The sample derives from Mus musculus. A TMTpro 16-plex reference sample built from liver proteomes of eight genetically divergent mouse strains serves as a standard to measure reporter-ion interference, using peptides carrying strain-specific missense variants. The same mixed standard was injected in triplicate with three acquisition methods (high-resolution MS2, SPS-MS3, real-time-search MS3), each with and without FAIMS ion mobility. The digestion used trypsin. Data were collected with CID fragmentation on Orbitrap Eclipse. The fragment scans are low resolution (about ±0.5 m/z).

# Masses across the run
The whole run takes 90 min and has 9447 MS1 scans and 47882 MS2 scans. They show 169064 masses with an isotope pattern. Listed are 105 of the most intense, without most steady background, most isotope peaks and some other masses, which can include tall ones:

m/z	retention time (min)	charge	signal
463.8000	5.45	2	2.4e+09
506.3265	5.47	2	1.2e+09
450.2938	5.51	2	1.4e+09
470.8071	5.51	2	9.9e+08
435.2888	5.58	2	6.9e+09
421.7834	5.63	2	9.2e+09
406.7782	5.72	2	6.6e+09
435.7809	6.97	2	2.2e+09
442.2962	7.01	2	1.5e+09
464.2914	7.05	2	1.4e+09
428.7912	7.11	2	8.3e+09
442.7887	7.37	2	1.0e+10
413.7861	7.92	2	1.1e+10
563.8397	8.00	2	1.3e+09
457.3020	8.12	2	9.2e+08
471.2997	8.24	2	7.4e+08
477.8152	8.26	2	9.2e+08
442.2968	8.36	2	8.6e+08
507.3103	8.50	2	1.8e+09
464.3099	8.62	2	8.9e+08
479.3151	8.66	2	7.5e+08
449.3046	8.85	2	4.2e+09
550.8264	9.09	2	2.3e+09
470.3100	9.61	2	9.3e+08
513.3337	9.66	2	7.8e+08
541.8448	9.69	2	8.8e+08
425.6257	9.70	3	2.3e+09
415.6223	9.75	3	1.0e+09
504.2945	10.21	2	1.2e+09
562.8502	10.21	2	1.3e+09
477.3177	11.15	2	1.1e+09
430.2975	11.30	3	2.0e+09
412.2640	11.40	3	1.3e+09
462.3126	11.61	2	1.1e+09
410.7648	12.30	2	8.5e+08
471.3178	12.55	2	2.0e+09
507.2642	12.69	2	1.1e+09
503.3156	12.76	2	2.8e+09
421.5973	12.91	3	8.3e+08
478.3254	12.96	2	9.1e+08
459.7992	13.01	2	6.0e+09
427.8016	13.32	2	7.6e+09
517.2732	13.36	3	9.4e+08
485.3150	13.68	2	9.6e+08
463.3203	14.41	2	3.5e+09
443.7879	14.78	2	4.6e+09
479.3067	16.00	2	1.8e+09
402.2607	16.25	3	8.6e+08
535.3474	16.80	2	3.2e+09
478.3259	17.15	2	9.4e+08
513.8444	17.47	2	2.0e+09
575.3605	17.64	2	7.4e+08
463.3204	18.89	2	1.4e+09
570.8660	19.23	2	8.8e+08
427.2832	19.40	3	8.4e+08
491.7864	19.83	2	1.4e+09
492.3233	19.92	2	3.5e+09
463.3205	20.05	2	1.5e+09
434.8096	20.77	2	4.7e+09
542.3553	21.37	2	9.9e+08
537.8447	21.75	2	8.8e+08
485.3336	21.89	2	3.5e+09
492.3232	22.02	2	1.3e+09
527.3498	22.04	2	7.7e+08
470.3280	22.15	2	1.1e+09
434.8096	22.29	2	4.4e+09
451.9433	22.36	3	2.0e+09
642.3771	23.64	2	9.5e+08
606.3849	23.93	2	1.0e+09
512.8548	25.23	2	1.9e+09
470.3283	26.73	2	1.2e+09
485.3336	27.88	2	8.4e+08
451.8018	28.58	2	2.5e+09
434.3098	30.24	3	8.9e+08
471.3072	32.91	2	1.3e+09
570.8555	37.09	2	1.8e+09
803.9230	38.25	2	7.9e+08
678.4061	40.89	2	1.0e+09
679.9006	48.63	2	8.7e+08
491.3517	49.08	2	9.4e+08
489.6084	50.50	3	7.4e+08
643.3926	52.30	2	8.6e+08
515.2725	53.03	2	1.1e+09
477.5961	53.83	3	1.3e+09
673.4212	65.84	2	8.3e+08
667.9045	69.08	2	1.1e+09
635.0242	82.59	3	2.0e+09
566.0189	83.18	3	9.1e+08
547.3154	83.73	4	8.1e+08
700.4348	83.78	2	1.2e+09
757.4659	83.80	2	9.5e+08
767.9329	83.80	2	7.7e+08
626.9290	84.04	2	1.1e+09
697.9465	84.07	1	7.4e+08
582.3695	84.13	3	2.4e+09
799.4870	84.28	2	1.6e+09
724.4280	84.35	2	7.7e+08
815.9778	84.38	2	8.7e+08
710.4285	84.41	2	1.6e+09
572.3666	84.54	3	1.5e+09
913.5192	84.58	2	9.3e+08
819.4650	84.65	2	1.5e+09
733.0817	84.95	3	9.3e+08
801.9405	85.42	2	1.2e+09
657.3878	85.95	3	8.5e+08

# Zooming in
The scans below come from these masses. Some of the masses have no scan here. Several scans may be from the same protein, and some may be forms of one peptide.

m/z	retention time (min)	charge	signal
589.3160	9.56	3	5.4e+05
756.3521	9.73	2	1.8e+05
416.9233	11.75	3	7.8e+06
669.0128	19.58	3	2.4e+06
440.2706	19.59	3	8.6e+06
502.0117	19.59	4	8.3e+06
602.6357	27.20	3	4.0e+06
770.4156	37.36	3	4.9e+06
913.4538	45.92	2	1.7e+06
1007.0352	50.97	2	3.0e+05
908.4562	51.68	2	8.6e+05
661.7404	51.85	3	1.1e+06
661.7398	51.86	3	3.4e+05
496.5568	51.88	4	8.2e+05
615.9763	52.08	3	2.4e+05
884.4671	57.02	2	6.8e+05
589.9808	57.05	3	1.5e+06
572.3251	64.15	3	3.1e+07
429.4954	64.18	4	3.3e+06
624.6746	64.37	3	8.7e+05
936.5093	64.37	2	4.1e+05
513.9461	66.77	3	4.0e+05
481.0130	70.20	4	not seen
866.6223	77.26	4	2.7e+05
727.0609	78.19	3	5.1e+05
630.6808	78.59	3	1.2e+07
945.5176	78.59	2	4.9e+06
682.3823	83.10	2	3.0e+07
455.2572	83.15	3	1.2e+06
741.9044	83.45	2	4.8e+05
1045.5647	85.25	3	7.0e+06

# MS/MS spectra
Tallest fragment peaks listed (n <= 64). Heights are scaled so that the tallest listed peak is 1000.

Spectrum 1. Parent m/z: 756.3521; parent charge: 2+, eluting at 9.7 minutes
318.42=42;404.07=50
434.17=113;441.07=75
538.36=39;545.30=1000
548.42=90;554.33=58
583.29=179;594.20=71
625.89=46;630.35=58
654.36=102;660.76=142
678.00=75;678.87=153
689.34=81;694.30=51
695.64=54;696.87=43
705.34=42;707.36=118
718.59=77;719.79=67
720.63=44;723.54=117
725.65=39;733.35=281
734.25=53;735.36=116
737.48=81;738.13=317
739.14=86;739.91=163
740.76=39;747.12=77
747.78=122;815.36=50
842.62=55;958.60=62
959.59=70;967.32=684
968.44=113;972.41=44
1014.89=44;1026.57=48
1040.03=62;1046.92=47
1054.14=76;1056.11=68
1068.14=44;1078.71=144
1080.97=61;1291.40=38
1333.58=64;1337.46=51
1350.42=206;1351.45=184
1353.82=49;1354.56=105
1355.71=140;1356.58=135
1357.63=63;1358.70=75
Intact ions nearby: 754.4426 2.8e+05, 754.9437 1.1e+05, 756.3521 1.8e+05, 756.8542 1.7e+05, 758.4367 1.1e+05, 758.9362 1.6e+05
Top candidate: [TMTpro]-EC[Carbamidomethyl]EEDSPVSR
Est. probability: 99%
Source protein: Kinesin family member 13B (Kif13b, A0A286YCV9)
Matched peaks: 545.30 [y5]; 1078.71 [y9]; 434.17 [b1]; 594.20 [b2]; 723.54 [b3]; 967.32 [b5]; 705.34 [b3-H2O]; 1026.57 [a6]; 747.78 [parent-H2O²⁺]; 968.44 [b5 13C]

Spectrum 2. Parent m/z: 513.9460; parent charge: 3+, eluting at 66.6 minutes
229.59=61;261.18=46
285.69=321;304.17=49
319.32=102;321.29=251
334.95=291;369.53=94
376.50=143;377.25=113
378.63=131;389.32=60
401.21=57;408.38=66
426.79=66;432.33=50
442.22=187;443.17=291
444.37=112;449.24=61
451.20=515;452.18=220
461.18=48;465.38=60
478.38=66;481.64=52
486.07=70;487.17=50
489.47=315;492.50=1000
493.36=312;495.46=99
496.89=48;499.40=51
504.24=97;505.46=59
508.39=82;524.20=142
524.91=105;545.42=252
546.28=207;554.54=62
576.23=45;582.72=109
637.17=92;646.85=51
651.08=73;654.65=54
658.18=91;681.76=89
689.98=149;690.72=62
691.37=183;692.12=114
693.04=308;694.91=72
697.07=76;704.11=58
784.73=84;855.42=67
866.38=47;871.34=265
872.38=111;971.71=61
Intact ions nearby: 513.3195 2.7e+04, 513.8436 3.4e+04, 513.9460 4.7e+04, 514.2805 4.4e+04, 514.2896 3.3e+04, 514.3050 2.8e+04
Top candidate: [TMTpro]-HQVSFLFSDR
Est. probability: 99%
Source protein: Catalase (Cat, P24270)
Matched peaks: 377.25 [y3]; 524.20 [y4]; 637.17 [y5]; 319.32 [y5²⁺]; 871.34 [y7]; 442.22 [b1]; 285.69 [b2²⁺]; 378.63 [b4²⁺]; 582.72 [b7²⁺]; 443.17 [b5-H2O²⁺]; 872.38 [y7 13C]

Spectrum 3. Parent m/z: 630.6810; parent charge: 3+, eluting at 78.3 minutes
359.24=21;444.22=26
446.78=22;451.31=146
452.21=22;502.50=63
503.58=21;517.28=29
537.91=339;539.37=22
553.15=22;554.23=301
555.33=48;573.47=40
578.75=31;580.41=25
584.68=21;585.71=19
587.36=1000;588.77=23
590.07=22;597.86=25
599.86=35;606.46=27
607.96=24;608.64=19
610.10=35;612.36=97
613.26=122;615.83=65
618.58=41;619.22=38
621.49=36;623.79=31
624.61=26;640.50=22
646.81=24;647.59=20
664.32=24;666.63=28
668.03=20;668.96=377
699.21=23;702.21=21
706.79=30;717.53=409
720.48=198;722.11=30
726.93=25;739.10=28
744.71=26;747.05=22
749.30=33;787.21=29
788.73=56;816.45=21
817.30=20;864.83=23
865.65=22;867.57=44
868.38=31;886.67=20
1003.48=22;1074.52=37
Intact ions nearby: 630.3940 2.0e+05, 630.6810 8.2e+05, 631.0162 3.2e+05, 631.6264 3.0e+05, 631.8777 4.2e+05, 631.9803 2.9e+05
Top candidate: [TMTpro]-LVNADGEAVYCK[TMTpro]
Est. probability: 99%
Source protein: Catalase (Cat, P24270)
Matched peaks: 451.31 [y1]; 554.23 [y2]; 717.53 [y3]; 816.45 [y4]; 517.28 [b2]; 1003.48 [b7]; 1074.52 [b8]; 537.91 [b8²⁺]; 587.36 [b9²⁺]; 668.96 [b10²⁺]; 720.48 [b11²⁺]; 613.26 [b3-H2O]; 452.21 [y1 13C]; 555.33 [y2 13C]

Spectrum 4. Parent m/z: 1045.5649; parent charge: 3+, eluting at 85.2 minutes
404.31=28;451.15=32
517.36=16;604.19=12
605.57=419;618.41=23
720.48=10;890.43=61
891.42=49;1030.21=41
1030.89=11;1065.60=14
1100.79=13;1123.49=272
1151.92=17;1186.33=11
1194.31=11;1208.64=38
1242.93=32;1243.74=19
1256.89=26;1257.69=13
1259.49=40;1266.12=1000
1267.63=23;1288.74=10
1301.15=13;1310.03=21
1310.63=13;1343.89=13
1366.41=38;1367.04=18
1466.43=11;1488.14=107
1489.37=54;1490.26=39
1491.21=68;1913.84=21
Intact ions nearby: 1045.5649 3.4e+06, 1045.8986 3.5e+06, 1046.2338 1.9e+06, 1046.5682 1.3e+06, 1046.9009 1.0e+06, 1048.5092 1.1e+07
Top candidate: [TMTpro]-VLTPTQVMNRPS[Formyl]SISWDGLDPGK[TMTpro]
Est. probability: 10%
Lower-ranked matches: [TMTpro]-VLTPTQVMNRPSSIS[Formyl]WDGLDPGK[TMTpro] (prob. 10%); [TMTpro]-VLTPTQVMNRPSS[Formyl]ISWDGLDPGK[TMTpro] (prob. 10%)
Source protein: Phosphatidylethanolamine-binding protein 1 (Pebp1, P70296), if the peptide is right
Matched peaks for the first candidate: 451.15 [y1]; 605.57 [y3]; 890.43 [y6]; 1259.49 [y20²⁺]; 1310.03 [y21²⁺]; 1366.41 [y22²⁺]; 404.31 [b1]; 517.36 [b2]; 618.41 [b3]; 1288.74 [b9]; 1123.49 [b17²⁺]; 1266.12 [b20²⁺]; 1256.89 [b20-H2O²⁺]

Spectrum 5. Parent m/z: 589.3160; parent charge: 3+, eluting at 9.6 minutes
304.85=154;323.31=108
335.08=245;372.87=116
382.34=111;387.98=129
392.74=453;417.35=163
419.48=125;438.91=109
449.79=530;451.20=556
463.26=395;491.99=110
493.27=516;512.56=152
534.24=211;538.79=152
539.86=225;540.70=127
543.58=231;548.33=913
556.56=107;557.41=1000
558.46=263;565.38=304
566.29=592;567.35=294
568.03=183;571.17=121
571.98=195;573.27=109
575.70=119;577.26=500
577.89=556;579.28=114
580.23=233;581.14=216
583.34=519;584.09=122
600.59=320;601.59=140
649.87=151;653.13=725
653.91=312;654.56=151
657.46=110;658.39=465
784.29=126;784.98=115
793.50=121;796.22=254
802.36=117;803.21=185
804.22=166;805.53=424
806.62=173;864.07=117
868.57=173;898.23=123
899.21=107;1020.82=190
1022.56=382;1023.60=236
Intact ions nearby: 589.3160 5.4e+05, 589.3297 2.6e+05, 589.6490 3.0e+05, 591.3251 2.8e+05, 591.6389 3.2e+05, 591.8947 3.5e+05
Top candidate: [TMTpro]-HNLDNSQSDK[TMTpro]
Est. probability: 99%
Source protein: MKIAA3013 protein (Scaf11, Q6ZPE9)
Matched peaks: 451.20 [y1]; 566.29 [y2]; 653.13 [y3]; 868.57 [y5]; 491.99 [y6²⁺]; 335.08 [b3²⁺]; 784.29 [b4]; 392.74 [b4²⁺]; 449.79 [b5²⁺]; 493.27 [b6²⁺]; 557.41 [b7²⁺]; 600.59 [b8²⁺]; 658.39 [b9²⁺]; 583.34 [parent-H2O³⁺]; 567.35 [y2 13C]

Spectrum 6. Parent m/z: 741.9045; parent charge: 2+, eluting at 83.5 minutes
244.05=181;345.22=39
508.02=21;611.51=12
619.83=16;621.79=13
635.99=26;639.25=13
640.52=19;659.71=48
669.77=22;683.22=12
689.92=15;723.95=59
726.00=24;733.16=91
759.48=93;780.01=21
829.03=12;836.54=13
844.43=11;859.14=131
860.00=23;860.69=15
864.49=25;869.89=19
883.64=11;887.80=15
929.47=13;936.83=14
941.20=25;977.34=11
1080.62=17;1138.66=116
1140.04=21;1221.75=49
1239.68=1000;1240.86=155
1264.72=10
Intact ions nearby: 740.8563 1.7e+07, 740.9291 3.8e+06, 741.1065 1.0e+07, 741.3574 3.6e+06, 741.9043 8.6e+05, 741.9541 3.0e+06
Top candidate: [TMTpro]-EIIVTDYTPQ
Est. probability: 99%
Source protein: Indolethylamine N-methyltransferase (Inmt, P40936)
Matched peaks: 244.05 [y2]; 345.22 [y3]; 508.02 [y4]; 759.48 [b4]; 1138.66 [b7]; 1239.68 [b8]; 1221.75 [b8-H2O]; 733.16 [parent-H2O²⁺]; 1240.86 [b8 13C]

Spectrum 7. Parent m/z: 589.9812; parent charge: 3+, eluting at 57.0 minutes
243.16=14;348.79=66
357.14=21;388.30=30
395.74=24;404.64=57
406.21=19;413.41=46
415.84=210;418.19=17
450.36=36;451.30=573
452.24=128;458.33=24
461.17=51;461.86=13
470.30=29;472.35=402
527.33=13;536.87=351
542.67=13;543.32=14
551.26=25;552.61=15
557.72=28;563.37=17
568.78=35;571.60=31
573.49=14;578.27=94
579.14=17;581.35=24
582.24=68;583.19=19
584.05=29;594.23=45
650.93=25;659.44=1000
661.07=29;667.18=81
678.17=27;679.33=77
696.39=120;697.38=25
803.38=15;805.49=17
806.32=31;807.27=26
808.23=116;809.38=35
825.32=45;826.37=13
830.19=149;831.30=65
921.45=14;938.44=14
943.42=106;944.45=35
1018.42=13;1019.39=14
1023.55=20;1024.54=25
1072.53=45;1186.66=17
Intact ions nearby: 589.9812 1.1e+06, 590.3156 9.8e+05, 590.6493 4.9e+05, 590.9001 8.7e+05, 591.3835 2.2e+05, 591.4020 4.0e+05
Top candidate: [TMTpro]-M[Oxidation]SQYLENMK[TMTpro]
Est. probability: 99%
Source protein: NADH-cytochrome b5 reductase 3 (Cyb5r3, Q9DCN2)
Matched peaks: 451.30 [y1]; 582.24 [y2]; 696.39 [y3]; 348.79 [y3²⁺]; 825.32 [y4]; 413.41 [y4²⁺]; 938.44 [y5]; 551.26 [y6²⁺]; 667.18 [b3]; 830.19 [b4]; 415.84 [b4²⁺]; 943.42 [b5]; 472.35 [b5²⁺]; 1072.53 [b6]; 536.87 [b6²⁺]; 659.44 [b8²⁺]; 679.33 [y3-NH3]; 808.23 [y4-NH3]; 584.05 [parent-H2O³⁺]; 583.19 [y2 13C]; 697.38 [y3 13C]; 809.38 [y4-NH3 13C]; 826.37 [y4 13C]; 831.30 [b4 13C]; 944.45 [b5 13C]

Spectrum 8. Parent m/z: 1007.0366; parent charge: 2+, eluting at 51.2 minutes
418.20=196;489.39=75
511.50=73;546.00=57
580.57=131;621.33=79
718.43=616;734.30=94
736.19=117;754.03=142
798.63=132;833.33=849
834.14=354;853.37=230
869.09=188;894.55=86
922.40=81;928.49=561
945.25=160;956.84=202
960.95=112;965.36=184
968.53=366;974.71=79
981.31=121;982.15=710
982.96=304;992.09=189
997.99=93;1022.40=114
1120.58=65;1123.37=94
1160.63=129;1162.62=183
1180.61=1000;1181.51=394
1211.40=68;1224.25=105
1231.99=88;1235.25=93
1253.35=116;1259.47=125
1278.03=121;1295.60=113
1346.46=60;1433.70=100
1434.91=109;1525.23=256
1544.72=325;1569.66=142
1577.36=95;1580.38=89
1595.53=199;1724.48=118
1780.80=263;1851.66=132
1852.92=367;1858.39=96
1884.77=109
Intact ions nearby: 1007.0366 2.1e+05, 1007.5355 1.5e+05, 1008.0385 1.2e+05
Top candidate: [TMTpro]-IAGGDDPTEVSSEK[TMTpro]
Est. probability: 99%
Source protein: Kinesin family member 13B (Kif13b, A0A286YCV9)
Matched peaks: 853.37 [y5]; 982.15 [y6]; 1180.61 [y8]; 1295.60 [y9]; 734.30 [y11²⁺]; 1595.53 [y13]; 798.63 [y13²⁺]; 418.20 [b1]; 489.39 [b2]; 546.00 [b3]; 718.43 [b5]; 833.33 [b6]; 1160.63 [b9]; 1259.47 [b10]; 1346.46 [b11]; 1433.70 [b12]; 736.19 [y4-H2O]; 965.36 [y6-NH3]; 1162.62 [y8-H2O]; 1544.72 [b13-H2O]; 997.99 [parent-H2O²⁺]; 834.14 [b6 13C]; 982.96 [y6 13C]; 1181.51 [y8 13C]

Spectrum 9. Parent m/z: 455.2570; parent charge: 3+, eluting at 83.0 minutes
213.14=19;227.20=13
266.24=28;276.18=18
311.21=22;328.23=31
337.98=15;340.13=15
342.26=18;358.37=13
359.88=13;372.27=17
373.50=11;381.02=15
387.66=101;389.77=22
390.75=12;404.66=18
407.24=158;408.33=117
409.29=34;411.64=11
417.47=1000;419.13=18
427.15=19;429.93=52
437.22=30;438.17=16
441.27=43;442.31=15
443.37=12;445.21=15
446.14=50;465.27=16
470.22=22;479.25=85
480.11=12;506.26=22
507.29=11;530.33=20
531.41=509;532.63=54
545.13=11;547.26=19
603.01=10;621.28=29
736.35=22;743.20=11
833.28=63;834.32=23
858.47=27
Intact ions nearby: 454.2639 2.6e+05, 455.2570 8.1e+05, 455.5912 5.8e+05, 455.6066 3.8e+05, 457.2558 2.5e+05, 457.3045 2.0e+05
Top candidate: [TMTpro]-LIPDDVMTR
Est. probability: 99%
Source protein: GTP:AMP phosphotransferase AK3, mitochondrial (Ak3, Q9WTP7)
Matched peaks: 407.24 [y3]; 506.26 [y4]; 621.28 [y5]; 311.21 [y5²⁺]; 736.35 [y6]; 833.28 [y7]; 417.47 [y7²⁺]; 531.41 [b2]; 858.47 [b5]; 429.93 [b5²⁺]; 479.25 [b6²⁺]; 470.22 [b6-H2O²⁺]; 834.32 [y7 13C]

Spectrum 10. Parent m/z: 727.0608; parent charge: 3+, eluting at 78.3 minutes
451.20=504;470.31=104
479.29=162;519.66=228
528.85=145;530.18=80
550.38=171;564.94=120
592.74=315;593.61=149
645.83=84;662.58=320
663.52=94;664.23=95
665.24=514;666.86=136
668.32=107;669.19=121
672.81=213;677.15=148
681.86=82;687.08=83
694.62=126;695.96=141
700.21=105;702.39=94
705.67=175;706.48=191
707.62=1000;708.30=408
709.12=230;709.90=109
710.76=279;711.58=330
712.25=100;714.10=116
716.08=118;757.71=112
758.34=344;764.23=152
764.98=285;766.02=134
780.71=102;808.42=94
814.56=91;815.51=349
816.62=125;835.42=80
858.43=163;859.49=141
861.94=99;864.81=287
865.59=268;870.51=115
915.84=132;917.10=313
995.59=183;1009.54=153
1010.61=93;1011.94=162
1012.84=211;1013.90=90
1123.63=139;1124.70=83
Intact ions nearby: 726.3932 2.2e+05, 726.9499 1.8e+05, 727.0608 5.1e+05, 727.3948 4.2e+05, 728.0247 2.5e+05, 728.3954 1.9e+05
Top candidate: [TMTpro]-SALEHS[Formyl]VQC[Carbamidomethyl]AVDVK[TMTpro]
Est. probability: 50%
Lower-ranked matches: [TMTpro]-S[Formyl]ALEHSVQC[Carbamidomethyl]AVDVK[TMTpro] (prob. 35%)
Source protein: Catalase (Cat, P24270)
Matched peaks for the first candidate: 451.20 [y1]; 550.38 [y2]; 665.24 [y3]; 835.42 [y5]; 995.59 [y6]; 1123.63 [y7]; 479.29 [b6²⁺]; 528.85 [b7²⁺]; 592.74 [b8²⁺]; 672.81 [b9²⁺]; 708.30 [b10²⁺]; 758.34 [b11²⁺]; 815.51 [b12²⁺]; 1124.70 [y7 13C]

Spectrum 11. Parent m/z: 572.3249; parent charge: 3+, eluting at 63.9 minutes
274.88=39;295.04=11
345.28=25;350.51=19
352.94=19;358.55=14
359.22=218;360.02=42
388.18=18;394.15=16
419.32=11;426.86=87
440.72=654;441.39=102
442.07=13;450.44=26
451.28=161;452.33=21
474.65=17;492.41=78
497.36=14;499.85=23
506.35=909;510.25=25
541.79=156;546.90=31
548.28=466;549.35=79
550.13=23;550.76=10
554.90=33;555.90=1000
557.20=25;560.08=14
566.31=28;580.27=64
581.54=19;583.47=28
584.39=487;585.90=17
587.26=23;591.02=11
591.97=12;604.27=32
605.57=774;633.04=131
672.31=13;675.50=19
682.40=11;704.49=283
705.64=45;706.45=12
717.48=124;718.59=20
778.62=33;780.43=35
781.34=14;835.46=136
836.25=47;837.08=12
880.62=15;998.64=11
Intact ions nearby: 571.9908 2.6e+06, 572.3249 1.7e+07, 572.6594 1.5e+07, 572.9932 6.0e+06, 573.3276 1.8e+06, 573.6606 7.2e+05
Top candidate: [TMTpro]-FQHYMVGPK[TMTpro]
Est. probability: 99%
Source protein: Indolethylamine N-methyltransferase (Inmt, P40936)
Matched peaks: 451.28 [y1]; 548.28 [y2]; 274.88 [y2²⁺]; 605.57 [y3]; 704.49 [y4]; 835.46 [y5]; 499.85 [y6²⁺]; 580.27 [b2]; 717.48 [b3]; 359.22 [b3²⁺]; 440.72 [b4²⁺]; 506.35 [b5²⁺]; 555.90 [b6²⁺]; 584.39 [b7²⁺]; 633.04 [b8²⁺]; 587.26 [y3-H2O]; 546.90 [b6-H2O²⁺]; 549.35 [y2 13C]; 705.64 [y4 13C]; 718.59 [b3 13C]

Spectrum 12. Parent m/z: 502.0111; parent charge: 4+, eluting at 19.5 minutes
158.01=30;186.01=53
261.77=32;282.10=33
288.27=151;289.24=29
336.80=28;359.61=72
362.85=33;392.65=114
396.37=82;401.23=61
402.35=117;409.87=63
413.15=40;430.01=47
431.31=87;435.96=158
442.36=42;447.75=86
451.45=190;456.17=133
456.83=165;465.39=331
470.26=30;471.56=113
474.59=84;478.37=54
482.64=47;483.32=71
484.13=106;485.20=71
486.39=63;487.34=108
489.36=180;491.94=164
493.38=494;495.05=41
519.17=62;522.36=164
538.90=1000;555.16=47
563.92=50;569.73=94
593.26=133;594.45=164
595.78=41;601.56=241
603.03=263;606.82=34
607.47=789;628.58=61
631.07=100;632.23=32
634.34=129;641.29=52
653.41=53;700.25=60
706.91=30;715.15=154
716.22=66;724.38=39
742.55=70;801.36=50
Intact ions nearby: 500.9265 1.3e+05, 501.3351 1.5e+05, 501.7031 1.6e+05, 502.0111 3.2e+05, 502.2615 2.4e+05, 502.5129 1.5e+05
Top candidate: NAIHTYTQAGSHMAAK[TMTpro]
Est. probability: 99%
Source protein: Catalase (Cat, P24270)
Matched peaks: 451.45 [y1]; 522.36 [y2]; 593.26 [y3]; 724.38 [y4]; 431.31 [y5²⁺]; 538.90 [y8²⁺]; 603.03 [y9²⁺]; 402.35 [y9³⁺]; 653.41 [y10²⁺]; 569.73 [y13³⁺]; 607.47 [y14³⁺]; 631.07 [y15³⁺]; 186.01 [b2]; 700.25 [b6]; 801.36 [b7]; 465.39 [b8²⁺]; 641.29 [b12²⁺]; 706.91 [b13²⁺]; 282.10 [b3-NH3]; 456.17 [b8-H2O²⁺]; 491.94 [b9-H2O²⁺]; 158.01 [a2]; 435.96 [y10³⁺ or b4]

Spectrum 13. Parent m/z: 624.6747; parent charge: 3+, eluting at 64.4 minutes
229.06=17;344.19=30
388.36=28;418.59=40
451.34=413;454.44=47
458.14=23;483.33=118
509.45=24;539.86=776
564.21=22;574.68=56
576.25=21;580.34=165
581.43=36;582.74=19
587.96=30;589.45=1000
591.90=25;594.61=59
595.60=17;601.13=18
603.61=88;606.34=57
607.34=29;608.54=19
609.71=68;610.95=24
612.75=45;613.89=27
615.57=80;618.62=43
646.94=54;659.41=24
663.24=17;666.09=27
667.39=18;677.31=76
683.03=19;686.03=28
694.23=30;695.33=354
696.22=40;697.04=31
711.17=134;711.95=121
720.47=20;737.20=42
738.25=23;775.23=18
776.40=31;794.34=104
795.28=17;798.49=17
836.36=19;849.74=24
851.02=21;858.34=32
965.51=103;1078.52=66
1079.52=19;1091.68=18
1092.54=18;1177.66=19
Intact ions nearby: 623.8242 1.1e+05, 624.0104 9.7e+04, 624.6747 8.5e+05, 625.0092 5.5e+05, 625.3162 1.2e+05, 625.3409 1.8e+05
Top candidate: [TMTpro]-DSTEVEIVDEK[TMTpro]
Est. probability: 99%
Source protein: La ribonucleoprotein 1B (Larp1b, F6U5V1)
Matched peaks: 451.34 [y1]; 695.33 [y3]; 794.34 [y4]; 454.44 [y5²⁺]; 737.20 [b4]; 836.36 [b5]; 965.51 [b6]; 483.33 [b6²⁺]; 1078.52 [b7]; 539.86 [b7²⁺]; 1177.66 [b8]; 589.45 [b8²⁺]; 646.94 [b9²⁺]; 711.17 [b10²⁺]; 677.31 [y3-H2O]; 776.40 [y4-H2O]; 580.34 [y2 or a3]; 696.22 [y3 13C]; 738.25 [b4 13C]; 795.28 [y4 13C]; 1079.52 [b7 13C]

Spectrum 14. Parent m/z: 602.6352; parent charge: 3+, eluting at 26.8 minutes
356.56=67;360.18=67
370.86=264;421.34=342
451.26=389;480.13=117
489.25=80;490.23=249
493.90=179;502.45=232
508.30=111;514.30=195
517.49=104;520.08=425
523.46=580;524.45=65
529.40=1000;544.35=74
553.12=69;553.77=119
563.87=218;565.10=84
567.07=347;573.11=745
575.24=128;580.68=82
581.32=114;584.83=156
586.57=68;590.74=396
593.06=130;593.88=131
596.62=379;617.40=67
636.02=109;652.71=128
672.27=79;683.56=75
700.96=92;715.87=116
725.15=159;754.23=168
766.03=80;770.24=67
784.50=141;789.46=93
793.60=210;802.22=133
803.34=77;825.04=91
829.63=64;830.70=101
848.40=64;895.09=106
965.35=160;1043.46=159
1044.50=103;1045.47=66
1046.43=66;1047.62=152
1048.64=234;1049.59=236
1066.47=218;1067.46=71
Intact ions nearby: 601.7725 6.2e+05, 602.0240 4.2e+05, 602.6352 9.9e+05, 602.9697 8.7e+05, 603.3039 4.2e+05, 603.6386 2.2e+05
Top candidate: [TMTpro]-NAIHTYTQAGSHMA
Est. probability: 99%
Source protein: Catalase (Cat, P24270)
Matched peaks: 573.11 [y6]; 802.22 [y8]; 965.35 [y9]; 1066.47 [y10]; 490.23 [b2]; 370.86 [b4²⁺]; 421.34 [b5²⁺]; 553.77 [b7²⁺]; 617.40 [b8²⁺]; 652.71 [b9²⁺]; 725.15 [b11²⁺]; 793.60 [b12²⁺]; 529.40 [b12³⁺]; 544.35 [b7-H2O²⁺]; 672.27 [b10-H2O²⁺]; 784.50 [b12-H2O²⁺]; 575.24 [a3]; 596.62 [parent-H2O³⁺]; 803.34 [y8 13C]; 1067.46 [y10 13C]

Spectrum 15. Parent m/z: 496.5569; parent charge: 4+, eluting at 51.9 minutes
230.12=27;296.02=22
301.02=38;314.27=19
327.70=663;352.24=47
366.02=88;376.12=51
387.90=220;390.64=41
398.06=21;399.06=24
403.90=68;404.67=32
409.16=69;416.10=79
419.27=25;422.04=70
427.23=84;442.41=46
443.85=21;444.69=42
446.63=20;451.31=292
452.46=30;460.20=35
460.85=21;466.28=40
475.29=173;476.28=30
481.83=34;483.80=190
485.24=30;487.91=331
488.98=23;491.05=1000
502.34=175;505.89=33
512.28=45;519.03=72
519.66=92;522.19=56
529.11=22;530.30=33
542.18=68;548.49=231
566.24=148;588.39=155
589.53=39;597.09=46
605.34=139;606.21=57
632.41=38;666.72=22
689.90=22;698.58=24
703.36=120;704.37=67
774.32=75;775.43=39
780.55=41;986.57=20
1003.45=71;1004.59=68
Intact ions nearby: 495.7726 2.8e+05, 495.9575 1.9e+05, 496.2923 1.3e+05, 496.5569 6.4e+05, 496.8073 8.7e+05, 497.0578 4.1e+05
Top candidate: [TMTpro]-AVLDANDPK[TMTpro]K[TMTpro]
Est. probability: 99%
Source protein: Sterol-4-alpha-carboxylate 3-dehydrogenase, decarboxylating (Nsdhl, Q9R1J0)
Matched peaks: 451.31 [y1]; 491.05 [y3²⁺]; 548.49 [y4²⁺]; 605.34 [y5²⁺]; 376.12 [b1]; 475.29 [b2]; 588.39 [b3]; 703.36 [b4]; 387.90 [b5²⁺]; 444.69 [b6²⁺]; 1003.45 [b7]; 502.34 [b7²⁺]; 452.46 [y1 13C]; 476.28 [b2 13C]; 589.53 [b3 13C]; 704.37 [b4 13C]

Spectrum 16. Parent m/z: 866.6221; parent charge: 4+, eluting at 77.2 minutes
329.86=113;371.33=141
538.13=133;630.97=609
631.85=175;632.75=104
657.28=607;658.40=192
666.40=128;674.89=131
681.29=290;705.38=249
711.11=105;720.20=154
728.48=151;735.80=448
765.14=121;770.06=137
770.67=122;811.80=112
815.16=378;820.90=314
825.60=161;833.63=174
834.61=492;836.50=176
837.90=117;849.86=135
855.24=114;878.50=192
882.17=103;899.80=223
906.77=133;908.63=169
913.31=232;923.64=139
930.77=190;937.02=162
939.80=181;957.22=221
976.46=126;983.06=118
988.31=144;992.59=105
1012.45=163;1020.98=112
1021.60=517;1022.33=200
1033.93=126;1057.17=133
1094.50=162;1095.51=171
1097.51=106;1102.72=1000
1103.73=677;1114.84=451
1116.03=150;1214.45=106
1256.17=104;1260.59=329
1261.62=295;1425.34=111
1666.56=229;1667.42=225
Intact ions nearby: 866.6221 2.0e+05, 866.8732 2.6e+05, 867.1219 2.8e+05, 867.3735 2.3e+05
Top candidate: [TMTpro]-DGPMC[Trioxidation]MHDNQGGAPNYYPNSFSAPEQQR
Est. probability: 30%
Source protein: Catalase (Cat, P24270), if the peptide is right
Matched peaks: 657.28 [y5]; 728.48 [y6]; 815.16 [y7]; 1260.59 [y11]; 630.97 [y11²⁺]; 899.80 [y15²⁺]; 705.38 [b4]; 770.06 [b11²⁺]; 1666.56 [b13]; 882.17 [b14²⁺]; 939.80 [b15²⁺]; 1020.98 [b16²⁺]; 1102.72 [b17²⁺]; 983.06 [y18-H2O²⁺]; 658.40 [y5 13C]; 1261.62 [y11 13C]; 1667.42 [b13 13C]

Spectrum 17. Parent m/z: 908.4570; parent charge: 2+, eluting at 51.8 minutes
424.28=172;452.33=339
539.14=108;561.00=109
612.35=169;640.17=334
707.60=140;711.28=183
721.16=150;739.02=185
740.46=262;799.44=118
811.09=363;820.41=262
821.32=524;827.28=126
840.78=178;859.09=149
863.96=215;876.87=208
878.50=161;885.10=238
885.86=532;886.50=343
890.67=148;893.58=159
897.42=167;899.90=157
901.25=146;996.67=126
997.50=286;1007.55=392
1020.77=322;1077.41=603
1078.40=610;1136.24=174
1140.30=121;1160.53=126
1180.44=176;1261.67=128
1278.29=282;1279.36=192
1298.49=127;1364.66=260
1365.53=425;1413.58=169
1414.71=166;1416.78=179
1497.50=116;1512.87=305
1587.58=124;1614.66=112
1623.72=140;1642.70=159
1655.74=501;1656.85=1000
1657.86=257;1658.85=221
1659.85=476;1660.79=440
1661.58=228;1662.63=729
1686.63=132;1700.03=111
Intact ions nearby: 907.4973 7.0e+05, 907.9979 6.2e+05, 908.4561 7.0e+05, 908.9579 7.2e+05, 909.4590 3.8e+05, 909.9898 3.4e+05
Top candidate: [TMTpro]-FSTVAGESGSADT[Formyl]VR
Est. probability: 75%
Lower-ranked matches: [TMTpro]-FSTVAGESGS[Formyl]ADTVR (prob. 5%)
Source protein: a variant or close relative of Catalase (Cat, P24270)
Matched peaks for the first candidate: 820.41 [y8]; 1077.41 [y11]; 1364.66 [y14]; 452.33 [b1]; 996.67 [b7]; 1413.58 [b12]; 1623.72 [b14-H2O]; 424.28 [a1]; 612.35 [a3]; 1414.71 [b12 13C]

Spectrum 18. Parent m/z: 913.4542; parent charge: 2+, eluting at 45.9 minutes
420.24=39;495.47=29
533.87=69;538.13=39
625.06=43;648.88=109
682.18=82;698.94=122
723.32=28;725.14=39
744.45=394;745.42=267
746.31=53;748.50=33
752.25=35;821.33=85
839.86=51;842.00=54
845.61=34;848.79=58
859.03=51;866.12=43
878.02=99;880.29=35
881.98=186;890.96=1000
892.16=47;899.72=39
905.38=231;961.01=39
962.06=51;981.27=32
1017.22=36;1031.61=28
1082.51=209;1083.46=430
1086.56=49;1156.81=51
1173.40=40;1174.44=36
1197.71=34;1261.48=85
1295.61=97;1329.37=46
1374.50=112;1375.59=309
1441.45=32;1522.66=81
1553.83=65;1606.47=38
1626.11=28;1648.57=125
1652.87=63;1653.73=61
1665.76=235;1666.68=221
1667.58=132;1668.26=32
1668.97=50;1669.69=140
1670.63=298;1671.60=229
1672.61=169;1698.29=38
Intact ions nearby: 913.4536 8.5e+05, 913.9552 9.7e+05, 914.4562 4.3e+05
Top candidate: [TMTpro]-FNSANEDNVT[Formyl]QVR
Est. probability: 35%
Source protein: Catalase (Cat, P24270), if the peptide is right
Matched peaks: 744.45 [y6]; 1173.40 [y10]; 1374.50 [y12]; 1082.51 [b7]; 1295.61 [b9]; 821.33 [b5-NH3]; 905.38 [parent-NH3²⁺]; 1174.44 [y10 13C]

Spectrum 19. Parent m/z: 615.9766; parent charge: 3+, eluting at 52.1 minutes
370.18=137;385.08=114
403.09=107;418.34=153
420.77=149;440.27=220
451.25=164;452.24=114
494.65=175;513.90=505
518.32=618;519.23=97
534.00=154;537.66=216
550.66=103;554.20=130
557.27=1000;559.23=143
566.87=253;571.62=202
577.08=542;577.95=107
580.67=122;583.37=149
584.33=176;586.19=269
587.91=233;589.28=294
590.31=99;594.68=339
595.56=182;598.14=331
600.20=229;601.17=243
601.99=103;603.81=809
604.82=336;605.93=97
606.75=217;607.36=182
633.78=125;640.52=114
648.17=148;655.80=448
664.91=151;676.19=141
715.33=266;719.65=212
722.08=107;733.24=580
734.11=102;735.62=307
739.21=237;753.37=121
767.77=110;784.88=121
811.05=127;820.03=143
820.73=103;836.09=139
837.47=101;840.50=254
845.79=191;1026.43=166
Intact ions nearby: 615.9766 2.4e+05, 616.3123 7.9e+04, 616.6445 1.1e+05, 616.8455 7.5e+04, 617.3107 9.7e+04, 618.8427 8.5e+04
Top candidate: [TMTpro]-FSTVTGESGSADT[Formyl]VR
Est. probability: 85%
Source protein: Catalase (Cat, P24270)
Matched peaks: 403.09 [y3]; 518.32 [y4]; 589.28 [y5]; 676.19 [y6]; 733.24 [y7]; 554.20 [y11²⁺]; 603.81 [y12²⁺]; 840.50 [b5]; 1026.43 [b7]; 513.90 [b7²⁺]; 557.27 [b8²⁺]; 664.91 [b11²⁺]; 577.08 [b9-H2O²⁺]; 655.80 [b11-H2O²⁺]; 519.23 [y4 13C]; 590.31 [y5 13C]; 734.11 [y7 13C]

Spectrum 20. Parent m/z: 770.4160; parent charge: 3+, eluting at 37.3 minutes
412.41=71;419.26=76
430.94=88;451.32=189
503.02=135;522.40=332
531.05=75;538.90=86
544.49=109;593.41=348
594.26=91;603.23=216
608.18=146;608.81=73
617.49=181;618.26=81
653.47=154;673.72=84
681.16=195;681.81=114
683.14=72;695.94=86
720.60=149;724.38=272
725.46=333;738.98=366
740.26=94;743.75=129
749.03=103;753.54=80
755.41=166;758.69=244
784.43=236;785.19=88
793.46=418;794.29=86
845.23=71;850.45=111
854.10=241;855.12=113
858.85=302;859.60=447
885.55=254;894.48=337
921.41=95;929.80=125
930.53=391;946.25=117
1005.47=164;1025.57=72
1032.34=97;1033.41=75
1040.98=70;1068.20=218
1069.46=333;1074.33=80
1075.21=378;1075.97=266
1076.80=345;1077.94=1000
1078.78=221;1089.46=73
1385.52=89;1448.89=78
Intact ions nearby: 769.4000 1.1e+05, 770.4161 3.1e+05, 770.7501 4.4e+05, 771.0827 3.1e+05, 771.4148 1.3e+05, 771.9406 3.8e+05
Compared with scan 12, this peptide measures about 304.21 Da heavier. Shared peaks include that scan's y1, y2, y3, y4, y8²⁺ and y10²⁺. Shifted by that mass, divided by the ion's charge: scan 12's b8²⁺ to 617.49, b12²⁺ to 793.46, b13²⁺ to 858.85.
Top candidate: [TMTpro]-NAIHTYTQAGSHMAAK[TMTpro]
Est. probability: 99%
Source protein: Catalase (Cat, P24270)
Matched peaks: 451.32 [y1]; 522.40 [y2]; 593.41 [y3]; 724.38 [y4]; 1005.47 [y7]; 538.90 [y8²⁺]; 653.47 [y10²⁺]; 854.10 [y13²⁺]; 946.25 [y15²⁺]; 419.26 [b1]; 503.02 [b6²⁺]; 617.49 [b8²⁺]; 681.81 [b10²⁺]; 1448.89 [b11]; 793.46 [b12²⁺]; 858.85 [b13²⁺]; 894.48 [b14²⁺]; 784.43 [b12-H2O²⁺]; 885.55 [b14-H2O²⁺]; 603.23 [y9²⁺ or b3]; 594.26 [y3 13C]

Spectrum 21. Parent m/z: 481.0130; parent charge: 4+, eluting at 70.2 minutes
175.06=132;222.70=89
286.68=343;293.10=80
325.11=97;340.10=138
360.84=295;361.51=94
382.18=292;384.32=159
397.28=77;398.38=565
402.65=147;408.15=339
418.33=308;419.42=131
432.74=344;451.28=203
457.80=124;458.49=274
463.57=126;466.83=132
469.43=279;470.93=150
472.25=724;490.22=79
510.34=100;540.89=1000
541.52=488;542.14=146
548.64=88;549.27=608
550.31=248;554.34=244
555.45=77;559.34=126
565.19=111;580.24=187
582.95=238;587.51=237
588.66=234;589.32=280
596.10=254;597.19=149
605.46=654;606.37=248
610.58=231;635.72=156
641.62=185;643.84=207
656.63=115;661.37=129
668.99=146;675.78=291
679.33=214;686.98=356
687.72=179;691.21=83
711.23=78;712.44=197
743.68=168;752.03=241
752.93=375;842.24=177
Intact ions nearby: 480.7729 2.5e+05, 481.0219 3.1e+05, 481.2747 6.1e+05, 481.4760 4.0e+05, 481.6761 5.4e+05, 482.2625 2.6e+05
Top candidate: [TMTpro]-LMYEHELEQLRR
Est. probability: 99%
Source protein: Kinesin family member 13B (Kif13b, A0A286YCV9)
Matched peaks: 175.06 [y1]; 286.68 [y4²⁺]; 408.15 [y6²⁺]; 472.25 [y7²⁺]; 540.89 [y8²⁺]; 605.46 [y9²⁺]; 686.98 [y10²⁺]; 418.33 [b1]; 549.27 [b2]; 712.44 [b3]; 490.22 [b5²⁺]; 554.34 [b6²⁺ or y4-H2O]; 550.31 [b2 13C]

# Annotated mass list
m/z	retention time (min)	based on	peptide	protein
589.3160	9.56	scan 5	[TMTpro]-HNLDNSQSDK[TMTpro]	Scaf11
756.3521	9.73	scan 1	[TMTpro]-EC[Carbamidomethyl]EEDSPVSR	Kif13b
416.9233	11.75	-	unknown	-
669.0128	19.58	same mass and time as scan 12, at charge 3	NAIHTYTQAGSHMAAK[TMTpro]	Cat
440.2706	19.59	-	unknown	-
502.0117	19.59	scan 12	NAIHTYTQAGSHMAAK[TMTpro]	Cat
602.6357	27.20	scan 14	[TMTpro]-NAIHTYTQAGSHMA	Cat
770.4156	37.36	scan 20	[TMTpro]-NAIHTYTQAGSHMAAK[TMTpro]	Cat
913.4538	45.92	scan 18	[TMTpro]-FNSANEDNVT[Formyl]QVR (only a guess)	Cat, if the peptide is right
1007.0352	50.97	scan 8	[TMTpro]-IAGGDDPTEVSSEK[TMTpro]	Kif13b
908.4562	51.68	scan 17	[TMTpro]-FSTVAGESGSADT[Formyl]VR (site uncertain)	a variant or close relative of Cat
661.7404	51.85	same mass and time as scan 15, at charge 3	[TMTpro]-AVLDANDPK[TMTpro]K[TMTpro]	Nsdhl
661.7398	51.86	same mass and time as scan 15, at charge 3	[TMTpro]-AVLDANDPK[TMTpro]K[TMTpro]	Nsdhl
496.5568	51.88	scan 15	[TMTpro]-AVLDANDPK[TMTpro]K[TMTpro]	Nsdhl
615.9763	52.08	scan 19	[TMTpro]-FSTVTGESGSADT[Formyl]VR	Cat
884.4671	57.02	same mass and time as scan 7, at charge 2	[TMTpro]-M[Oxidation]SQYLENMK[TMTpro]	Cyb5r3
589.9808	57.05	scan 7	[TMTpro]-M[Oxidation]SQYLENMK[TMTpro]	Cyb5r3
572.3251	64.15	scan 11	[TMTpro]-FQHYMVGPK[TMTpro]	Inmt
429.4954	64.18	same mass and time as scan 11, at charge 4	[TMTpro]-FQHYMVGPK[TMTpro]	Inmt
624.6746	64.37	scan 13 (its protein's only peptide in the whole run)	[TMTpro]-DSTEVEIVDEK[TMTpro]	Larp1b (rests on one peptide)
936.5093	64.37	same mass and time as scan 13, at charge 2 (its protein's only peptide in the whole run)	[TMTpro]-DSTEVEIVDEK[TMTpro]	Larp1b (rests on one peptide)
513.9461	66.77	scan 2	[TMTpro]-HQVSFLFSDR	Cat
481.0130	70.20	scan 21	[TMTpro]-LMYEHELEQLRR	Kif13b
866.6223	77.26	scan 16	[TMTpro]-DGPMC[Trioxidation]MHDNQGGAPNYYPNSFSAPEQQR (only a guess)	Cat, if the peptide is right
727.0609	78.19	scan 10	[TMTpro]-SALEHS[Formyl]VQC[Carbamidomethyl]AVDVK[TMTpro] (site uncertain)	Cat
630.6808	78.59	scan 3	[TMTpro]-LVNADGEAVYCK[TMTpro]	Cat
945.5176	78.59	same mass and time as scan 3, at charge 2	[TMTpro]-LVNADGEAVYCK[TMTpro]	Cat
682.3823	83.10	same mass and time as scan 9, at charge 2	[TMTpro]-LIPDDVMTR	Ak3
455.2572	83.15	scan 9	[TMTpro]-LIPDDVMTR	Ak3
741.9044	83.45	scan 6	[TMTpro]-EIIVTDYTPQ	Inmt
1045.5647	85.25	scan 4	[TMTpro]-VLTPTQVMNRPS[Formyl]SISWDGLDPGK[TMTpro] (only a guess)	Pebp1, if the peptide is right

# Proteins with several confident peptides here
- Scans 1, 8 and 21: 3 peptides of Kinesin family member 13B (Kif13b, A0A286YCV9). These scans cover residues 631-642, 772-781 and 848-861 of its 1847 residues.
- Scans 2, 3, 10, 12, 14, 17, 19 and 20: 7 peptides of Catalase (Cat, P24270) or of its close relatives. Scans 16 and 18 may belong here too.
- Scans 6 and 11: 2 peptides of Indolethylamine N-methyltransferase (Inmt, P40936). These scans cover residues 81-90 and 202-210 of its 264 residues.